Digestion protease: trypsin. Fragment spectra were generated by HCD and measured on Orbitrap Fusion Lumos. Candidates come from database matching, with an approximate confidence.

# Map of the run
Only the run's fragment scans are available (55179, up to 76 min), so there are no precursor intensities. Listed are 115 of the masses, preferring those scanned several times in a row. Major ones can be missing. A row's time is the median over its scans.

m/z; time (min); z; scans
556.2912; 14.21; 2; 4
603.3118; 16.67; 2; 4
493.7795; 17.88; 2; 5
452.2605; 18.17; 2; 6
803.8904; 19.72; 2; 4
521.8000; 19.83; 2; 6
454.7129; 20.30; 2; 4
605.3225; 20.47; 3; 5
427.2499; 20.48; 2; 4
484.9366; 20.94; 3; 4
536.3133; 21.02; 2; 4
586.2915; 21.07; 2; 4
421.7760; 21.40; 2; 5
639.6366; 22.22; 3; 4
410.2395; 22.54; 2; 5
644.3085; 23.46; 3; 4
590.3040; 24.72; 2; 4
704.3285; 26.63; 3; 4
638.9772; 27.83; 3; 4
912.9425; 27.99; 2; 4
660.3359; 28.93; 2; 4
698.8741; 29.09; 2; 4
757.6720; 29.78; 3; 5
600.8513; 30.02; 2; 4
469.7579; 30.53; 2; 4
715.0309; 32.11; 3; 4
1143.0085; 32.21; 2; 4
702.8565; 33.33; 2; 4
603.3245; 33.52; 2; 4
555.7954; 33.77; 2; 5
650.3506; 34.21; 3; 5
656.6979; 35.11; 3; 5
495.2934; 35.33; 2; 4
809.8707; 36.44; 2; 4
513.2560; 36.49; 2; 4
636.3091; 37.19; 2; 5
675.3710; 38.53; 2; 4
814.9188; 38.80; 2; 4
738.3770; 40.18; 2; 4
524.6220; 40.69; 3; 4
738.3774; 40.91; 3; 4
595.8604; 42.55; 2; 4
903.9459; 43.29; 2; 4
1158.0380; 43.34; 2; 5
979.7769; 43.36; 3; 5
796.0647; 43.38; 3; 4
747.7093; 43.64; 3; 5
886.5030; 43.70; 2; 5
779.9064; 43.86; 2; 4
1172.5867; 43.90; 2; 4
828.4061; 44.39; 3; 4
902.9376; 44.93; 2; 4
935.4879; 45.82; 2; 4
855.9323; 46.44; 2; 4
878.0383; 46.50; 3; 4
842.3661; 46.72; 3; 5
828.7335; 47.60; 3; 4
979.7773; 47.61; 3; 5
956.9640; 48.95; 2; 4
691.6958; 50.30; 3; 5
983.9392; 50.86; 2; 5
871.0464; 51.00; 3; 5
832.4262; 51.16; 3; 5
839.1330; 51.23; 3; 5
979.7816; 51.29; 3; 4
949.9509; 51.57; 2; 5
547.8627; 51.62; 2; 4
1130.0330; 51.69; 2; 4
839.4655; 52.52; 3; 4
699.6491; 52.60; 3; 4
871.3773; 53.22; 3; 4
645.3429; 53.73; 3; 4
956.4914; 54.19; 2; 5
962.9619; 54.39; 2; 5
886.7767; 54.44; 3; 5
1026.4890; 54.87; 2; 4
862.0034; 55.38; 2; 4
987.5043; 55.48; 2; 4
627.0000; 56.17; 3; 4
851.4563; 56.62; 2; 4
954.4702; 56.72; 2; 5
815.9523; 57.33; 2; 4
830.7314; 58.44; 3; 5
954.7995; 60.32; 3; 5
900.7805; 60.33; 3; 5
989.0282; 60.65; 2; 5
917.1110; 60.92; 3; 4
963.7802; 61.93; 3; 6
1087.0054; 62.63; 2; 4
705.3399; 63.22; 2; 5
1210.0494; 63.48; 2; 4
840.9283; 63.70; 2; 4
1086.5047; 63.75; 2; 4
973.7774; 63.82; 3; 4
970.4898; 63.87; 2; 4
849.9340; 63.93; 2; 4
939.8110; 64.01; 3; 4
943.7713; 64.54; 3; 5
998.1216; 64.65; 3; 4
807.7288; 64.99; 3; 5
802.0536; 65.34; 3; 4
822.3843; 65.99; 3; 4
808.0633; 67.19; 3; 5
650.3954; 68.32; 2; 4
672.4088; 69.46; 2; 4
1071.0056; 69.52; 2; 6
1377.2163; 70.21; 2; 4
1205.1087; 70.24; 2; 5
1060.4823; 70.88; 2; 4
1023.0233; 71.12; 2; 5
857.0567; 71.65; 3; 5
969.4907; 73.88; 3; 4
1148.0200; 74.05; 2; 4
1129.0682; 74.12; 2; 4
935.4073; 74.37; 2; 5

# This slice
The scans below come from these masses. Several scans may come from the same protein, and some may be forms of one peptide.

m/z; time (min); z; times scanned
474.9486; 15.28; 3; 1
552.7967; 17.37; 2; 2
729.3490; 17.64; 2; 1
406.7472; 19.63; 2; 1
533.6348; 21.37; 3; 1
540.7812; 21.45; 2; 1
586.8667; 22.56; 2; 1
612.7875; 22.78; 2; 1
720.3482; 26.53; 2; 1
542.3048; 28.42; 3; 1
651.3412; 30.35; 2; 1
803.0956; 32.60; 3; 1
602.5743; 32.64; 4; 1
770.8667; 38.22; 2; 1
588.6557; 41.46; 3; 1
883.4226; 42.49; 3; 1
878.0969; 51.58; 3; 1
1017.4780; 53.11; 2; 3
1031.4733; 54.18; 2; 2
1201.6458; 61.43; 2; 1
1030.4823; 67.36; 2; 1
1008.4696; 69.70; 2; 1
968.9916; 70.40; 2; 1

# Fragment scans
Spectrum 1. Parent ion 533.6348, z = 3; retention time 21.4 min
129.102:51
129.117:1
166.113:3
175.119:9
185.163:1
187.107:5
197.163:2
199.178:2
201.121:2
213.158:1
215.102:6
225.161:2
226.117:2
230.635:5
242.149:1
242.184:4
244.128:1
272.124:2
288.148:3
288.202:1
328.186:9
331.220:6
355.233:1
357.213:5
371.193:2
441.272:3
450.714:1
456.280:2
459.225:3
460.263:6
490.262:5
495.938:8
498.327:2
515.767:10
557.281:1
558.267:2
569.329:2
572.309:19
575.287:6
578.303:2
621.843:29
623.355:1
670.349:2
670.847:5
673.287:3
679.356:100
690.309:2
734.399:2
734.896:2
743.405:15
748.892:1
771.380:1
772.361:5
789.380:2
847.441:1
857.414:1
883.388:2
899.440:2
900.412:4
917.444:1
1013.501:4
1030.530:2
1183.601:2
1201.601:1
Call: LKDVLLQVDDERR, 99%
Peak assignments: y2^2 (166.113), y1 (175.119), internal-VL-28 (185.163), internal-DV-28 (187.107), internal-VL (213.158), internal-DV (215.102), b2-17 (225.161), y3^2 (230.635), internal-LQ (242.149), b2 (242.184), internal-KD (244.128), y4^2 (288.148), internal-DVL (328.186), y2 (331.220), internal-LLQ (355.233), b3 (357.213), internal-DVLL (441.272), y7-17^2 (450.714), b4 (456.280), y7^2 (459.225), y3 (460.263), y12^3 (495.938), y8^2 (515.767), y4-18 (557.281), y4-17 (558.267), y9^2 (572.309), y4 (575.287), y10^2 (621.843), y11-18^2 (670.349), y11-17^2 (670.847), y5-17 (673.287), y11^2 (679.356), y5 (690.309), y12-18^2 (734.399), y12-17^2 (734.896), y12^2 (743.405), y6-18 (771.380), y6-17 (772.361), y6 (789.380), y7-18 (899.440), y7-17 (900.412), y7 (917.444), y8-17 (1013.501), y8 (1030.530)

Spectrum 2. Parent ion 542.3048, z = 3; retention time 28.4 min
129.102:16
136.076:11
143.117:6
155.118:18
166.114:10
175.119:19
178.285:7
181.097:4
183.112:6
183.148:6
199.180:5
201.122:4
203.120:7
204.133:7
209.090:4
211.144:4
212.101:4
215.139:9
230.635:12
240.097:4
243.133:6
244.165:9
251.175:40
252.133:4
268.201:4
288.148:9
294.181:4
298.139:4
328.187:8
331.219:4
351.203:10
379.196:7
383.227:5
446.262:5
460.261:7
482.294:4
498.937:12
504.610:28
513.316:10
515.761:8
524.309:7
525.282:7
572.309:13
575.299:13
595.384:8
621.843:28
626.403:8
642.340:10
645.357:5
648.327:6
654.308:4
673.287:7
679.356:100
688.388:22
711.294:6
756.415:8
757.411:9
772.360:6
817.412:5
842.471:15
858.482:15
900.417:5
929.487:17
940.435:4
Relative to scan 1, this peptide measures about 26.01 Da heavier. Shared peaks include scan 1's y2^2, y3, y3^2, y4^2, y8^2, y9^2, y10^2 and y11^2. Shifted by that mass: that scan's b2 to 268.201, b3 to 383.227, b4 to 482.294.
Call: (+26)-LKDVLLQVDDERR, 75%
Peak assignments: y2^2 (166.114), y1 (175.119), b3-18^2 (183.112), y3^2 (230.635), b2-17 (251.175), b2 (268.201), y4^2 (288.148), internal-DVL (328.187), y2 (331.219), b3 (383.227), y3 (460.261), b4 (482.294), y8^2 (515.761), y9^2 (572.309), b5 (595.384), y10^2 (621.843), y5-17 (673.287), y11^2 (679.356), y6-17 (772.360), y7-17 (900.417)

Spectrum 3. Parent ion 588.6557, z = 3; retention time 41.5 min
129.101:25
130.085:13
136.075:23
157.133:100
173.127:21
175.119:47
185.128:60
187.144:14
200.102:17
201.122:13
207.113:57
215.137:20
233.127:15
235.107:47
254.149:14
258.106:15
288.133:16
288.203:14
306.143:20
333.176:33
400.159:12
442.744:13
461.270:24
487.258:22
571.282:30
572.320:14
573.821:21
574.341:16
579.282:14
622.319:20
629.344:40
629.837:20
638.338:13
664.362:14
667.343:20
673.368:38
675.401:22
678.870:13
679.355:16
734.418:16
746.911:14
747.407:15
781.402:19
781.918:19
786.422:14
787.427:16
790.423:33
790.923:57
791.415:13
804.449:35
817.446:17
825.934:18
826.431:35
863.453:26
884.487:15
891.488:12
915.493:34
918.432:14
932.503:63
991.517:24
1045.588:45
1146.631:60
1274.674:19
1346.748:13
Call: LASFAQTLQETLKGEK, 99%
Peak assignments: y1-18 (129.101), y1-17 (130.085), a2 (157.133), b2 (185.128), internal-TL-28 (187.144), internal-AQ (200.102), internal-SF-28 (207.113), internal-TL (215.137), internal-SF (235.107), b3-18 (254.149), internal-QE (258.106), internal-ASF-18 (288.133), internal-ASF (306.143), y3 (333.176), y4 (461.270), y10^2 (573.821), y11-17^2 (629.344), y12-18^2 (664.362), y12^2 (673.368), y6 (675.401), y13^2 (746.911), y13^2 13C (747.407), y14-18^2 (781.402), y7-18 (786.422), y7-17 (787.427), y14^2 (790.423), y14^2 13C (790.923), y7 (804.449), y15^2 (825.934), y15^2 13C (826.431), y8 (932.503), y9 (1045.588), y10 (1146.631), y11 (1274.674)

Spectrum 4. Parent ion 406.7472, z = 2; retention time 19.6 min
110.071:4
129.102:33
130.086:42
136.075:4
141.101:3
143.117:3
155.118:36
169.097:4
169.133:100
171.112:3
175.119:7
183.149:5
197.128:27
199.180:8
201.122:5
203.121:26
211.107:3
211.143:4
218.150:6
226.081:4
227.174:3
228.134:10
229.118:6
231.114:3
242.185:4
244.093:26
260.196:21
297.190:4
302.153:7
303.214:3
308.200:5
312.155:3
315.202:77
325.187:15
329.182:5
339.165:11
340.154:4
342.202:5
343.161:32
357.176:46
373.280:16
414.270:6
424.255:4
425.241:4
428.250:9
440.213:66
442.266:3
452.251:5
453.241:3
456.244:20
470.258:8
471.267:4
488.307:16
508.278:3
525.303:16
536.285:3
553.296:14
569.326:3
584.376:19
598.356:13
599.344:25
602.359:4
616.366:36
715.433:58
Call: PVQDLIK, 75%
Peak assignments: y1-18 (129.102), y1-17 (130.086), a2 (169.133), b2 (197.128), internal-LI-28 (199.180), internal-DL-28 (201.122), internal-LI (227.174), internal-VQ (228.134), internal-DL (229.118), y2-18 (242.185), internal-QD (244.093), y2 (260.196), a3 (297.190), b3 (325.187), internal-DLI (342.202), internal-VQD (343.161), internal-QDL (357.176), y3 (373.280), b4 (440.213), internal-VQDL (456.244), internal-QDLI (470.258), y4 (488.307), a5 (525.303), b5 (553.296), y5-18 (598.356), y5-17 (599.344), y5 (616.366), y6 (715.433)

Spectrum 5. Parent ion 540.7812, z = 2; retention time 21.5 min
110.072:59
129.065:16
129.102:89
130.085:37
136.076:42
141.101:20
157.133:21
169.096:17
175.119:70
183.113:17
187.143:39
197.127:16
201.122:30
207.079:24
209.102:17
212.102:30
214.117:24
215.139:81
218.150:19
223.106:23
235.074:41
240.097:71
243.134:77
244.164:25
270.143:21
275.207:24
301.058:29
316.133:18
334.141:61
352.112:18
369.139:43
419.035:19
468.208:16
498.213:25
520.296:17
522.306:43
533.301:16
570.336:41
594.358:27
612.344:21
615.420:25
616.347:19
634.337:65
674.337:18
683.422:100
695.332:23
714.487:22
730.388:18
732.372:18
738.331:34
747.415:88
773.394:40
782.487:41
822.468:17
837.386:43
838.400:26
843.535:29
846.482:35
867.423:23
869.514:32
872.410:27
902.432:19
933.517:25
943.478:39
Call: M(ox)SVLNM(ox)VVR, 99%
Peak assignments: y1 (175.119), a2 (207.079), b2 (235.074), b3-64 (270.143), b3-18 (316.133), b3 (334.141), y4 (520.296), y5-64 (570.336), y5 (634.337), y6-64 (683.422), y6-17 (730.388), y6 (747.415), y7-64 (782.487), y7 (846.482), y8-64 (869.514), y8 (933.517)

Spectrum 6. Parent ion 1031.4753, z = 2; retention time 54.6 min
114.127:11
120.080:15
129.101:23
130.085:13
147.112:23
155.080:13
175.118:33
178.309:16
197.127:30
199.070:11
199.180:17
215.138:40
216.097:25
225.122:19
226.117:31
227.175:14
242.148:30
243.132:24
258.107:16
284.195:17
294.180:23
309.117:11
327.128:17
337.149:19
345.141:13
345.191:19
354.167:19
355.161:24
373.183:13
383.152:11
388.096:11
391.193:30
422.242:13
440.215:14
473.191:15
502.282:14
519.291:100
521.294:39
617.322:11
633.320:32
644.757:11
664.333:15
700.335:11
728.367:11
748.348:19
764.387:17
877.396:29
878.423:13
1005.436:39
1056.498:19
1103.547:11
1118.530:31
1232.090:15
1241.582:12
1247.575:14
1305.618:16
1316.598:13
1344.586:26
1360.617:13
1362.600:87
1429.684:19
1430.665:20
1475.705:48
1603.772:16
Call: ELESQIS(fo)ELQEDLESER, 90%
Peak assignments: y1 (175.118), a2 (215.138), b2-18 (225.122), b2 (243.132), internal-ESQ-18 (327.128), internal-ESQ (345.141), b3-18 (354.167), y3-18 (373.183), y3 (391.193), y5 (633.320), y6 (748.348), y7 (877.396), y8 (1005.436), y9 (1118.530), y10 (1247.575), y11-18 (1344.586), y11 (1362.600), y12 (1475.705), y13 (1603.772)

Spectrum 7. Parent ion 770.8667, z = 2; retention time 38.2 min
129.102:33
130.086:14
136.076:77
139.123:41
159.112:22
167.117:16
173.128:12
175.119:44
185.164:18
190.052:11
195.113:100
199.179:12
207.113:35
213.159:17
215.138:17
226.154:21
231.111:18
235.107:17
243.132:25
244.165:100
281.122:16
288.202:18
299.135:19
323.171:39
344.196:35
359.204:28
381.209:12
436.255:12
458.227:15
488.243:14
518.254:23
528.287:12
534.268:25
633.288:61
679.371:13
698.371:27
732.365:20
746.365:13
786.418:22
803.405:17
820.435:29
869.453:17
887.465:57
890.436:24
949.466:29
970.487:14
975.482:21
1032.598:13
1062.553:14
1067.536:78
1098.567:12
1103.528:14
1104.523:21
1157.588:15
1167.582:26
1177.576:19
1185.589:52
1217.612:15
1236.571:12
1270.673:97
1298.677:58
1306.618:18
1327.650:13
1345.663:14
Call: AYEDLEFQQLER, 99%
Peak assignments: Y immonium (136.076), y1 (175.119), a2 (207.113), b2 (235.107), y6-17 (803.405), y6 (820.435), y7 (949.466), y8 (1062.553), y9 (1177.576), y10 (1306.618)

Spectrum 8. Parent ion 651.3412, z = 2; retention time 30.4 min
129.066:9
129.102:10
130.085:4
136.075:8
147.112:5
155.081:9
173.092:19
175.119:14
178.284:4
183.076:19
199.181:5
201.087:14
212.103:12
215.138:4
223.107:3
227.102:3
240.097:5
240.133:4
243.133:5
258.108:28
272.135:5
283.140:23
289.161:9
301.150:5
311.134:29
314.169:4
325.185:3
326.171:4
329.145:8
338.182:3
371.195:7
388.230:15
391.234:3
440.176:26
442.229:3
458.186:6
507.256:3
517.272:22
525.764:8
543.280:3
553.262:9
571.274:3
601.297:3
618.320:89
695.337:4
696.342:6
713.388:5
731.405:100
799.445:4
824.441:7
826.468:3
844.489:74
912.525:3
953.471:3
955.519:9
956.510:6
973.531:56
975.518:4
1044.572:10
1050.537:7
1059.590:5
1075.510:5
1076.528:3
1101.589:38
Call: EAGAELLTEVNR, 99%
Peak assignments: internal-AG (129.066), a2 (173.092), y1 (175.119), b2-18 (183.076), b2 (201.087), internal-LT (215.138), b3-18 (240.097), internal-EL (243.133), b3 (258.108), y2-17 (272.135), y2 (289.161), a4 (301.150), b4-18 (311.134), internal-AEL (314.169), b4 (329.145), internal-GAEL (371.195), y3 (388.230), b5-18 (440.176), b5 (458.186), y4 (517.272), a6 (543.280), b6-18 (553.262), b6 (571.274), y5-17 (601.297), y5 (618.320), y6-18 (713.388), y6 (731.405), y7 (844.489), y8-18 (955.519), y8-17 (956.510), y8 (973.531), y9 (1044.572), y10 (1101.589)

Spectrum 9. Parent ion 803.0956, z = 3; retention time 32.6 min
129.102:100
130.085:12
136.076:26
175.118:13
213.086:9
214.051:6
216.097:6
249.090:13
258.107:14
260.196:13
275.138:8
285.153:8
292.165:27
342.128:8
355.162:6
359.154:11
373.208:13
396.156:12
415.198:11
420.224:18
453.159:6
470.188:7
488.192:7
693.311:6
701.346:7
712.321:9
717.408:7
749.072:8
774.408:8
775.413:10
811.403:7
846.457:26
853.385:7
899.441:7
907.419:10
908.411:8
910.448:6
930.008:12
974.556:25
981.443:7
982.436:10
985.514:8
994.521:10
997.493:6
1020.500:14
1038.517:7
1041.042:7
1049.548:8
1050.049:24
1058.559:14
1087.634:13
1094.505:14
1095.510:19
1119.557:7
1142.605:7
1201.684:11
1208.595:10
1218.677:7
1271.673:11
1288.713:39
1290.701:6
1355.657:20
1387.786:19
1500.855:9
Call: YKQETEQLVSNLKEENTLLK, 99%
Peak assignments: y1-18 (129.102), y1-17 (130.085), Y immonium (136.076), internal-NT (216.097), internal-QE (258.107), y2 (260.196), b4^2 (275.138), b2 (292.165), internal-QET (359.154), b3 (420.224), y6 (717.408), y7 (846.457), b7 (907.419), b15^2 (910.448), y16^2 (930.008), y8 (974.556), y17-18^2 (985.514), y17^2 (994.521), b8 (1020.500), y18-18^2 (1049.548), y18-17^2 (1050.049), y18^2 (1058.559), y9 (1087.634), b9 (1119.557), y10 (1201.684), y11-17 (1271.673), y11 (1288.713), y12 (1387.786), y13 (1500.855)

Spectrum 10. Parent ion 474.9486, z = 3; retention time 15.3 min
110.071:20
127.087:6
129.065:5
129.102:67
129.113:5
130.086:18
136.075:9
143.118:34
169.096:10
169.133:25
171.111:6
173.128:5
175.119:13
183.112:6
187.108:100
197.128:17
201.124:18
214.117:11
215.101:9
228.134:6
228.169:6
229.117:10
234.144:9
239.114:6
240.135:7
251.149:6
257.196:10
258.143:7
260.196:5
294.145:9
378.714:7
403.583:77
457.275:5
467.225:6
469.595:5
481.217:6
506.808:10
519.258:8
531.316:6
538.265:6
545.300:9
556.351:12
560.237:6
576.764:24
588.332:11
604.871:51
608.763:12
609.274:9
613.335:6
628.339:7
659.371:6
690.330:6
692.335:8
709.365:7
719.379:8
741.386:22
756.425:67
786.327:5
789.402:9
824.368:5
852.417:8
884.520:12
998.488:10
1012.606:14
Call: DVPVKKPAGPSISK, 99%
Peak assignments: y1-18 (129.102), y1-17 (130.086), a2 (187.108), b2 (215.101), y2 (234.144), b3-18 (294.145), y8^2 (378.714), y12^3 (403.583), y10^2 (506.808), y5 (531.316), y11^2 (556.351), y6 (588.332), y12^2 (604.871), y7 (659.371), y8 (756.425), y9 (884.520), y10 (1012.606)

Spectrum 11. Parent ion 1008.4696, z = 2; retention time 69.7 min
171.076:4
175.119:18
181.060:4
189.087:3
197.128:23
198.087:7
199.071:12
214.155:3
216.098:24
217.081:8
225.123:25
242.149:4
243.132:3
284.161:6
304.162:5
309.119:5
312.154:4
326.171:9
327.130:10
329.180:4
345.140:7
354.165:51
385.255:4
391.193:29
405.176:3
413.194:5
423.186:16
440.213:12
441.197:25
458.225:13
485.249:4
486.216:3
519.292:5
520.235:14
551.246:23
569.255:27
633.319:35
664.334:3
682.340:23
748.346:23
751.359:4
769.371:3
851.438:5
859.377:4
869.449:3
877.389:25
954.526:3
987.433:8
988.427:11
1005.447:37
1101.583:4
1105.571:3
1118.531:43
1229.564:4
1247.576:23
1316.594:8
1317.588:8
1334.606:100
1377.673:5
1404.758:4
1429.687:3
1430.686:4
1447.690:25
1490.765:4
Call: ELE(-h2o)SQISELQEDLESER, 45%; or ELES(-h2o)QISELQEDLESER, 30%; or E(-h2o)LESQISELQEDLESER, 10%
Too few site-determining ions to place the modification firmly.
Peak assignments under the best match: internal-E(-h2o)S-28 (171.076), y1 (175.119), internal-E(-h2o)S-18 (181.060), internal-SE-28 (189.087), internal-SQ-18 (198.087), internal-E(-h2o)S (199.071), internal-QI-28 (214.155), internal-SQ (216.098), internal-SE (217.081), b2-18 (225.123), internal-QI (242.149), b2 (243.132), y2 (304.162), internal-E(-h2o)SQ-18 (309.119), internal-LE(-h2o)S (312.154), a3 (326.171), internal-E(-h2o)SQ (327.130), internal-SQI (329.180), b3 (354.165), y3 (391.193), b4-18 (423.186), internal-LE(-h2o)SQ (440.213), b4 (441.197), internal-QISE (458.225), internal-LQED (486.216), y4 (520.235), b5-18 (551.246), b5 (569.255), y5 (633.319), b6-18 (664.334), b6 (682.340), y6 (748.346), b7-18 (751.359), b7 (769.371), y7-18 (859.377), y7 (877.389), y8-18 (987.433), y8-17 (988.427), y8 (1005.447), y9 (1118.531), y10-18 (1229.564), y10 (1247.576), y11-18 (1316.594), y11-17 (1317.588), y11 (1334.606), y12-18 (1429.687), y12-18 13C (1430.686), y12 (1447.690)

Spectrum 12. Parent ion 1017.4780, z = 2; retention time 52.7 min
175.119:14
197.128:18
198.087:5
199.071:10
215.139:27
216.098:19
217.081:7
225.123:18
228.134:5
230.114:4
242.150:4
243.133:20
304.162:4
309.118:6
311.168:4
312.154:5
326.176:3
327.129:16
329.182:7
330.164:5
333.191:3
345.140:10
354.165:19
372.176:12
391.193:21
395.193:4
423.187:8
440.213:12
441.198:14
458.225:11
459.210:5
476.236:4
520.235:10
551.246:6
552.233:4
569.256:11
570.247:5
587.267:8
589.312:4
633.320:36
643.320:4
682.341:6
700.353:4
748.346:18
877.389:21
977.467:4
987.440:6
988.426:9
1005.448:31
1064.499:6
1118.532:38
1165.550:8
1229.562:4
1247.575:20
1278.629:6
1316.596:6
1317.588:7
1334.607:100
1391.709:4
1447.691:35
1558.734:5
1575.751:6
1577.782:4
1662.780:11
Relative to scan 6, the neutral mass is about 27.99 Da lighter. Recurring here: that scan's y1, y3, y5, y6, y7, y8, y9 and y10. Shifted by that mass: that scan's y11 to 1334.607, y12 to 1447.691, y13 to 1575.751.
Call: ELESQISELQEDLESER, 99%
Peak assignments: y1 (175.119), internal-SQ-18 (198.087), internal-ES-18 (199.071), a2 (215.139), internal-SQ (216.098), internal-ES (217.081), b2-18 (225.123), internal-QI (242.150), b2 (243.133), y2 (304.162), internal-LES-18 (312.154), internal-ESQ-18 (327.129), internal-LES (330.164), internal-ESQ (345.140), b3-18 (354.165), b3 (372.176), y3 (391.193), b4-18 (441.198), internal-LESQ (458.225), b4 (459.210), y4 (520.235), b5-18 (569.256), b5 (587.267), y5 (633.320), b6-18 (682.341), b6 (700.353), y6 (748.346), y7 (877.389), y8-18 (987.440), y8-17 (988.426), y8 (1005.448), y9 (1118.532), y10-18 (1229.562), y10 (1247.575), y11-18 (1316.596), y11-17 (1317.588), y11 (1334.607), y12 (1447.691), y13-17 (1558.734), y13 (1575.751), y14 (1662.780)
Likely interfering peptide: INTQWLLTSGTTEANAWK (2+, m/z 1017.52): b2 (228.134), b3 (329.182), y2 (333.191), y5 (589.312), b5 (643.320), y9 (977.467), y10 (1064.499), y11 (1165.550), y12 (1278.629), y13 (1391.709)

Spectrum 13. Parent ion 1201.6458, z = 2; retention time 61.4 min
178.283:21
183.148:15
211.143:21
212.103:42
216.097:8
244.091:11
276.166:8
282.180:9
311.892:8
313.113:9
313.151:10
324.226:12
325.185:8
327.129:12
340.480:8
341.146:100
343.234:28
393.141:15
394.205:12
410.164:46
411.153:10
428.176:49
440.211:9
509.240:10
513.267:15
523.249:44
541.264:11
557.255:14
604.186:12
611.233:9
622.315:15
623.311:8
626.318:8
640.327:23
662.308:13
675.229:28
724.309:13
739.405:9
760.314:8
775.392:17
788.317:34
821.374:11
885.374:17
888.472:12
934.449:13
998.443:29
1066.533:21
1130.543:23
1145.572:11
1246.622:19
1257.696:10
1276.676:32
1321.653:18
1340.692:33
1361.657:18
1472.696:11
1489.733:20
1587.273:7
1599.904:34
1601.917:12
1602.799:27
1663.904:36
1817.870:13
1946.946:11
Call: VVPNESIPIIPIPDDM(ox)EAIPVK, 90%
Peak assignments: y3 (343.234), y11^2 (622.315), b6 (626.318), b7 (739.405), y10 (1130.543), y12-64 (1276.676), y12 (1340.692), y15-64 (1599.904), y15 (1663.904), b18 (1946.946)

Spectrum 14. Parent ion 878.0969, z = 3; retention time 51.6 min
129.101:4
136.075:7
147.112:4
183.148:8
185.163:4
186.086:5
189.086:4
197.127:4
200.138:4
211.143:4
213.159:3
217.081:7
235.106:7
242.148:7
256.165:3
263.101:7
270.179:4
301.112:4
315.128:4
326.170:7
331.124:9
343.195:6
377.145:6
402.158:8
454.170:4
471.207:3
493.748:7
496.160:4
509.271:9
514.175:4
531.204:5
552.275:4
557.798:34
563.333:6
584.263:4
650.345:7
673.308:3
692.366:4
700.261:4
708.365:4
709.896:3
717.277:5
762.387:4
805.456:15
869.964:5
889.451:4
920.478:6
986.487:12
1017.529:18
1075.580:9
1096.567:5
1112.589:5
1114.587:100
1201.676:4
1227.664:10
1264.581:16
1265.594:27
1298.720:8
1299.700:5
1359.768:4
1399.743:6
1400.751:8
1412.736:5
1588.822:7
Call: TDNAEWSIQGMTALPPDIERPYK, 99%
Peak assignments: y1-18 (129.101), Y immonium (136.075), y1 (147.112), internal-LP-28 (183.148), internal-NA (186.086), a2 (189.086), internal-LP (211.143), b2 (217.081), internal-IQ (242.148), internal-DNA (301.112), internal-NAE (315.128), internal-PDI (326.170), b3 (331.124), b4 (402.158), y8^2 (509.271), b5-17 (514.175), b5 (531.204), y9^2 (557.798), y4 (563.333), y5 (692.366), b6-17 (700.261), internal-PPDIER (708.365), b6 (717.277), y6 (805.456), y7 (920.478), y8 (1017.529), y9-18 (1096.567), y9 (1114.587), y10 (1227.664), y11 (1298.720), y12 (1399.743), y12 13C (1400.751)

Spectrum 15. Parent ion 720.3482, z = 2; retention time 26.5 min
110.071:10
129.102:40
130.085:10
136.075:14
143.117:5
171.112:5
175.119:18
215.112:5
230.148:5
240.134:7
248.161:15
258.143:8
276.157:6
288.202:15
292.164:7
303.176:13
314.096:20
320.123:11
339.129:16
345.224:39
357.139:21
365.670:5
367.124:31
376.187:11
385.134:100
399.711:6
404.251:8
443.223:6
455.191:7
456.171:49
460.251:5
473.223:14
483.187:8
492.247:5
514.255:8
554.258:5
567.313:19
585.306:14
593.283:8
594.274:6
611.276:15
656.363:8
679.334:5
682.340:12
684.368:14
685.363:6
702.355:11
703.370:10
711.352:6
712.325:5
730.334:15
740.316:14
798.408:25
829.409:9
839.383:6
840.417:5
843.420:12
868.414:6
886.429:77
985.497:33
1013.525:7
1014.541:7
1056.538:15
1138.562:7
Call: QD(-h2o)SAAVGFDYKEK, 45%; or QDS(-h2o)AAVGFDYKEK, 30%
Too few site-determining ions to place the modification firmly.
Peak assignments under the best match: y1-18 (129.102), y1-17 (130.085), Y immonium (136.075), y2-18 (258.143), y2 (276.157), internal-GFD (320.123), b4-17 (367.124), y3 (404.251), b5 (455.191), internal-GFDY (483.187), b6 (554.258), y4 (567.313), b7 (611.276), y5 (682.340), y6 (829.409), y7-18 (868.414), y7 (886.429), y8 (985.497), y9 (1056.538)

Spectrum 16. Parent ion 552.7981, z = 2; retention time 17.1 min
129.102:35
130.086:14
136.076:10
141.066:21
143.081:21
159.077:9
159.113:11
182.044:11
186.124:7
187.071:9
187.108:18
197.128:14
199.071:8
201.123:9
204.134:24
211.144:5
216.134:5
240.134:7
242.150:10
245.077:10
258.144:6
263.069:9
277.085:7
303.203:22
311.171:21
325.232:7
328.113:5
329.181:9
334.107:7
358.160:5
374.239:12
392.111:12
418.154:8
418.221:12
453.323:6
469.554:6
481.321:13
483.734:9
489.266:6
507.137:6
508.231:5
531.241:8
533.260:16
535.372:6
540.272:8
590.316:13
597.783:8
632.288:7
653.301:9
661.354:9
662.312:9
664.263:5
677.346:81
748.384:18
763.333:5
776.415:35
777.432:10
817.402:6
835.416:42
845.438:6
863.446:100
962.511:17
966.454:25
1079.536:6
Call: AAVSVSTDNIK, 99%
Peak assignments: y1-18 (129.102), y1-17 (130.086), b2 (143.081), internal-AVS-18 (240.134), b3 (242.150), internal-AVS (258.144), b4-18 (311.171), b4 (329.181), y3 (374.239), internal-STDN (418.154), y4 (489.266), y5 (590.316), y6 (677.346), y7 (776.415), y8-18 (845.438), y8 (863.446), y9 (962.511)

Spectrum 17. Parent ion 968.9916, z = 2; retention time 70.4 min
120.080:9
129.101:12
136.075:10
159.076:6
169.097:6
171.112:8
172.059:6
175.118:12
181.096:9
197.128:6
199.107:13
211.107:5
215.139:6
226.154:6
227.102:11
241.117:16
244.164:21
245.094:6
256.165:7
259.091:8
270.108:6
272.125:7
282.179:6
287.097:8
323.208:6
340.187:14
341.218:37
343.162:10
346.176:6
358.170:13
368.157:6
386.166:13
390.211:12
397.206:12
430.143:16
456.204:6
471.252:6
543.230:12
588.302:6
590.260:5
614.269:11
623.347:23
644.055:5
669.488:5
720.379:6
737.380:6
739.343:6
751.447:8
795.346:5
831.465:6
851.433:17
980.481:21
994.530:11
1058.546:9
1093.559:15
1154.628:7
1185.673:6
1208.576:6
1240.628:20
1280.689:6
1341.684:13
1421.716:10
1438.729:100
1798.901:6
Call: DGVGGLPTFLENSFIGSAR, 99%
Peak assignments: F immonium (120.080), y1 (175.118), b3 (272.125), internal-PTF (346.176), a5 (358.170), b5-18 (368.157), b5 (386.166), y4 (390.211), internal-PTFLE (588.302), y7-17 (720.379), y7 (737.380), y8 (851.433), y9 (980.481), y10 (1093.559), y11 (1240.628), y12 (1341.684), y13-17 (1421.716), y13 (1438.729)

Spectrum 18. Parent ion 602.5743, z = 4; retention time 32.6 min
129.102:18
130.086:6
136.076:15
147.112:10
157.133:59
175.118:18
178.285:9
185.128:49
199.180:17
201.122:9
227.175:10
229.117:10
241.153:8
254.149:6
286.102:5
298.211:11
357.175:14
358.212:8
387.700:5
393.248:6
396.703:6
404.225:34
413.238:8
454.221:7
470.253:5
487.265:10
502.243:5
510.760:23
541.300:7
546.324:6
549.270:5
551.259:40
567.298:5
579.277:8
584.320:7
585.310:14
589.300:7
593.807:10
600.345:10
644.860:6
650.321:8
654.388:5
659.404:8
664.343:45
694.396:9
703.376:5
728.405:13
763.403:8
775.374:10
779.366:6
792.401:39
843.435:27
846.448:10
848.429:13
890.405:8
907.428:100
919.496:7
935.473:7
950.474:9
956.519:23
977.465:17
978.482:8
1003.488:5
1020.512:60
The same neutral mass as scan 9, in a different charge state and at about the same time. The peaks in common include scan 9's b7, b8 and y7.
Call: YKQETEQLVSNLKEENTLLK, 90%
Peak assignments: y1-18 (129.102), y1-17 (130.086), Y immonium (136.076), y1 (147.112), b7^2 (454.221), b8-17^2 (502.243), b8^2 (510.760), b4 (549.270), y11^2 (644.860), b5 (650.321), y12^2 (694.396), b6 (779.366), y7 (846.448), b7-17 (890.405), b7 (907.428), b8-17 (1003.488), b8 (1020.512)

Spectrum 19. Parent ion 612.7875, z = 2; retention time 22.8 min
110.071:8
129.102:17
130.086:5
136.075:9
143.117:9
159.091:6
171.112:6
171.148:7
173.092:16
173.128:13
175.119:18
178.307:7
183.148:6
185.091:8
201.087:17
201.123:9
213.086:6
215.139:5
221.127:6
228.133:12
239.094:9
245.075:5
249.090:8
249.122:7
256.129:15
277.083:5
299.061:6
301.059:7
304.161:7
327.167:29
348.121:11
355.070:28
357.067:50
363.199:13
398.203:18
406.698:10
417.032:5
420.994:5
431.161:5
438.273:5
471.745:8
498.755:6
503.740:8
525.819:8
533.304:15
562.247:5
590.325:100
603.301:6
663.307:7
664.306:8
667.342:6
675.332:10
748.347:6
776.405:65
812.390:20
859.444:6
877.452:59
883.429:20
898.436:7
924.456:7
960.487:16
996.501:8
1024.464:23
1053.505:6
Call: AEM(ox)TWGGLSTR, 99%
Peak assignments: W immonium (159.091), a2 (173.092), y1 (175.119), b2 (201.087), b3 (348.121), y3 (363.199), b4-18 (431.161), y9-18^2 (503.740), y5 (533.304), y6 (590.325), y7 (776.405), y8-18 (859.444), y8 (877.452), y9-64 (960.487)
Likely interfering peptide: AGVLAHLEEER (2+, m/z 612.32): b3 (228.133), y2 (304.161), y4 (562.247), y5 (675.332), y6 (812.390), y7 (883.429)

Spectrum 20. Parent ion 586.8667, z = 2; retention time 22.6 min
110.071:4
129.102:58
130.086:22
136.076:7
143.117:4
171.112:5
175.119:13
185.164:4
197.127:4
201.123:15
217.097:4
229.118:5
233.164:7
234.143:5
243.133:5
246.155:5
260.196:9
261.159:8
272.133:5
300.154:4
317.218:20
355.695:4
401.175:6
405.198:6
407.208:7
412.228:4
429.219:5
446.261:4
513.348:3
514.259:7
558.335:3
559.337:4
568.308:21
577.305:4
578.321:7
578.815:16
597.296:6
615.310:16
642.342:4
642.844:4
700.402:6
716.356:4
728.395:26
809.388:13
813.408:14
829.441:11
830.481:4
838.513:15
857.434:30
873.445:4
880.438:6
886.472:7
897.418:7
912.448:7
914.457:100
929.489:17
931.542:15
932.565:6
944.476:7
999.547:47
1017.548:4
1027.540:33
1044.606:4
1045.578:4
Call: KITEAIGIISK, 60%
Peak assignments: y1-18 (129.102), y1-17 (130.086), y2 (234.143), y9 (931.542)
Likely interfering peptide: RDELTLEGIK (2+, m/z 587.33): y2 (260.196), b2 (272.133), y3 (317.218), b3 (401.175), y4 (446.261), b4 (514.259), b5 (615.310), b6 (728.395), b7 (857.434), b8 (914.457), y9 (1017.548), b9 (1027.540)

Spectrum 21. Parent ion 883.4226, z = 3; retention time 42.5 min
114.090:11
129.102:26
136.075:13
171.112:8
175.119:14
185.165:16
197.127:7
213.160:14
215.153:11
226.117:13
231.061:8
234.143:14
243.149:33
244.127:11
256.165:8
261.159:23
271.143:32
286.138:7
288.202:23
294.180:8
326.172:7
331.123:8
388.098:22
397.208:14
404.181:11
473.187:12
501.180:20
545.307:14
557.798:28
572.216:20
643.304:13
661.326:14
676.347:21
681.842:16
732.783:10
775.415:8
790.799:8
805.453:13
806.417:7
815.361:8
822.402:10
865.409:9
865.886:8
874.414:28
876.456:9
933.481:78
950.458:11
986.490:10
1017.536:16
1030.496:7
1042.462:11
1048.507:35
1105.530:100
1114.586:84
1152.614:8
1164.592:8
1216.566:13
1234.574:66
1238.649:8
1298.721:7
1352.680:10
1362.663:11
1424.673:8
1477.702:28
Relative to scan 14, the neutral mass is about 15.98 Da heavier. Recurring here: scan 14's b3, y6, y8, y9, y9^2 and y11.
Call: TDNAEWSIQGM(ox)TALPPDIERPYK, 60%
Peak assignments: y1-18 (129.102), Y immonium (136.075), b3 (331.123), y9^2 (557.798), y6 (805.453), y8 (1017.536), y9 (1114.586), y11 (1298.721)

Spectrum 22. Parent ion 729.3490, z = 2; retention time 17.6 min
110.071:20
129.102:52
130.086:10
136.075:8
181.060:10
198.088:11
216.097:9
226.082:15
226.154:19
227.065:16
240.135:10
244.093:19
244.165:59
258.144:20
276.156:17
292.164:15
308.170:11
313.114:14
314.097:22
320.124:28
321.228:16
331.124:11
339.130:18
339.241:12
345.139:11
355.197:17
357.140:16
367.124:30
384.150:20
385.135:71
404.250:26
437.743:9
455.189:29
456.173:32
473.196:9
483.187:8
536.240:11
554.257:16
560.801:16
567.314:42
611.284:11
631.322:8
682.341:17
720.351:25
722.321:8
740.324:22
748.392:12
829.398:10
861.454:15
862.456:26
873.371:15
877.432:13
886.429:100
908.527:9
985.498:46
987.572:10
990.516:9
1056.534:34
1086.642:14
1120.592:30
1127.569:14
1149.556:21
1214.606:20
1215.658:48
Call: QDSAAVGFDYKEK, 99%
Peak assignments: y1-18 (129.102), y1-17 (130.086), Y immonium (136.075), a2 (216.097), b2-18 (226.082), b2-17 (227.065), b2 (244.093), y2-18 (258.144), y2 (276.156), internal-YK (292.164), b3-18 (313.114), b3-17 (314.097), internal-GFD (320.124), b3 (331.124), internal-DSAA (345.139), b4-18 (384.150), b4-17 (385.135), y3 (404.250), b5-18 (455.189), b5-17 (456.173), b5 (473.196), internal-GFDY (483.187), b6-18 (554.257), y4 (567.314), b7-18 (611.284), y5 (682.341), parent-18^2 (720.351), b9-18 (873.371), y7 (886.429), y8 (985.498), y9 (1056.534), y10 (1127.569), y11 (1214.606)

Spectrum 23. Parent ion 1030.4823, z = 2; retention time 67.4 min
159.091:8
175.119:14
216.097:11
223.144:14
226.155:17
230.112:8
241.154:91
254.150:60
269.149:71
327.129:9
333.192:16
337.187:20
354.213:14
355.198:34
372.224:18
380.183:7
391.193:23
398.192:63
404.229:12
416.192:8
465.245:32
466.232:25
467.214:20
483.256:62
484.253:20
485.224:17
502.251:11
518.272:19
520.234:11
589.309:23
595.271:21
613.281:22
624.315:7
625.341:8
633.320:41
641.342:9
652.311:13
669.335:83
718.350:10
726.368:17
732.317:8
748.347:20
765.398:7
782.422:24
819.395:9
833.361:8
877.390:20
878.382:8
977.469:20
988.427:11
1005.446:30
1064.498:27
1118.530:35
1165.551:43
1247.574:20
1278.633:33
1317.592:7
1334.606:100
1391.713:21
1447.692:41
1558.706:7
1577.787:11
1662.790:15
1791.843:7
Compared with scan 12, this peptide measures about 26.01 Da heavier. The peaks in common include that scan's y6, y7, y8, y9, y10, y11, y12 and y14. Moved by the same mass: that scan's b2 to 269.149, b3 to 398.192, b4 to 485.224, b5 to 613.281, b6 to 726.368.
Call: (+26)-ELESQISELQEDLESER, 90%
Peak assignments: y1 (175.119), internal-SQ (216.097), a2 (241.154), b2 (269.149), b3-18 (380.183), y3 (391.193), b3 (398.192), b4-18 (467.214), b4 (485.224), y4 (520.234), b5-18 (595.271), b5 (613.281), y5 (633.320), b6 (726.368), y6 (748.347), y7 (877.390), y8-17 (988.427), y8 (1005.446), y9 (1118.530), y10 (1247.574), y11 (1334.606), y12 (1447.692), y14 (1662.790)

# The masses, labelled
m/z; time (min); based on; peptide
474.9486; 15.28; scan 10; DVPVKKPAGPSISK
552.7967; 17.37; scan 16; AAVSVSTDNIK
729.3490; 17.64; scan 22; QDSAAVGFDYKEK
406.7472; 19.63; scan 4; PVQDLIK (uncertain)
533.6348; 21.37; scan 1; LKDVLLQVDDERR
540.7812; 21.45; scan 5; M(ox)SVLNM(ox)VVR
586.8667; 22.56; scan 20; KITEAIGIISK (uncertain)
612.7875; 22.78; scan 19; AEM(ox)TWGGLSTR
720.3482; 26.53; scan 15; QD(-h2o)SAAVGFDYKEK (only a guess)
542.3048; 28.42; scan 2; (+26)-LKDVLLQVDDERR (uncertain)
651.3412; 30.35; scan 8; EAGAELLTEVNR
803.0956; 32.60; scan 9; YKQETEQLVSNLKEENTLLK
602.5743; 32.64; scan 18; YKQETEQLVSNLKEENTLLK
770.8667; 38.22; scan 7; AYEDLEFQQLER
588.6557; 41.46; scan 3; LASFAQTLQETLKGEK
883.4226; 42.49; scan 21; TDNAEWSIQGM(ox)TALPPDIERPYK (uncertain)
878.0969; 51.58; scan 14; TDNAEWSIQGMTALPPDIERPYK
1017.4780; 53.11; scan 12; ELESQISELQEDLESER
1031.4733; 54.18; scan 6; ELESQIS(fo)ELQEDLESER
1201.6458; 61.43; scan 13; VVPNESIPIIPIPDDM(ox)EAIPVK
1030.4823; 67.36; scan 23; (+26)-ELESQISELQEDLESER
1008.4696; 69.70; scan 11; ELE(-h2o)SQISELQEDLESER (site uncertain)
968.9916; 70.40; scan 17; DGVGGLPTFLENSFIGSAR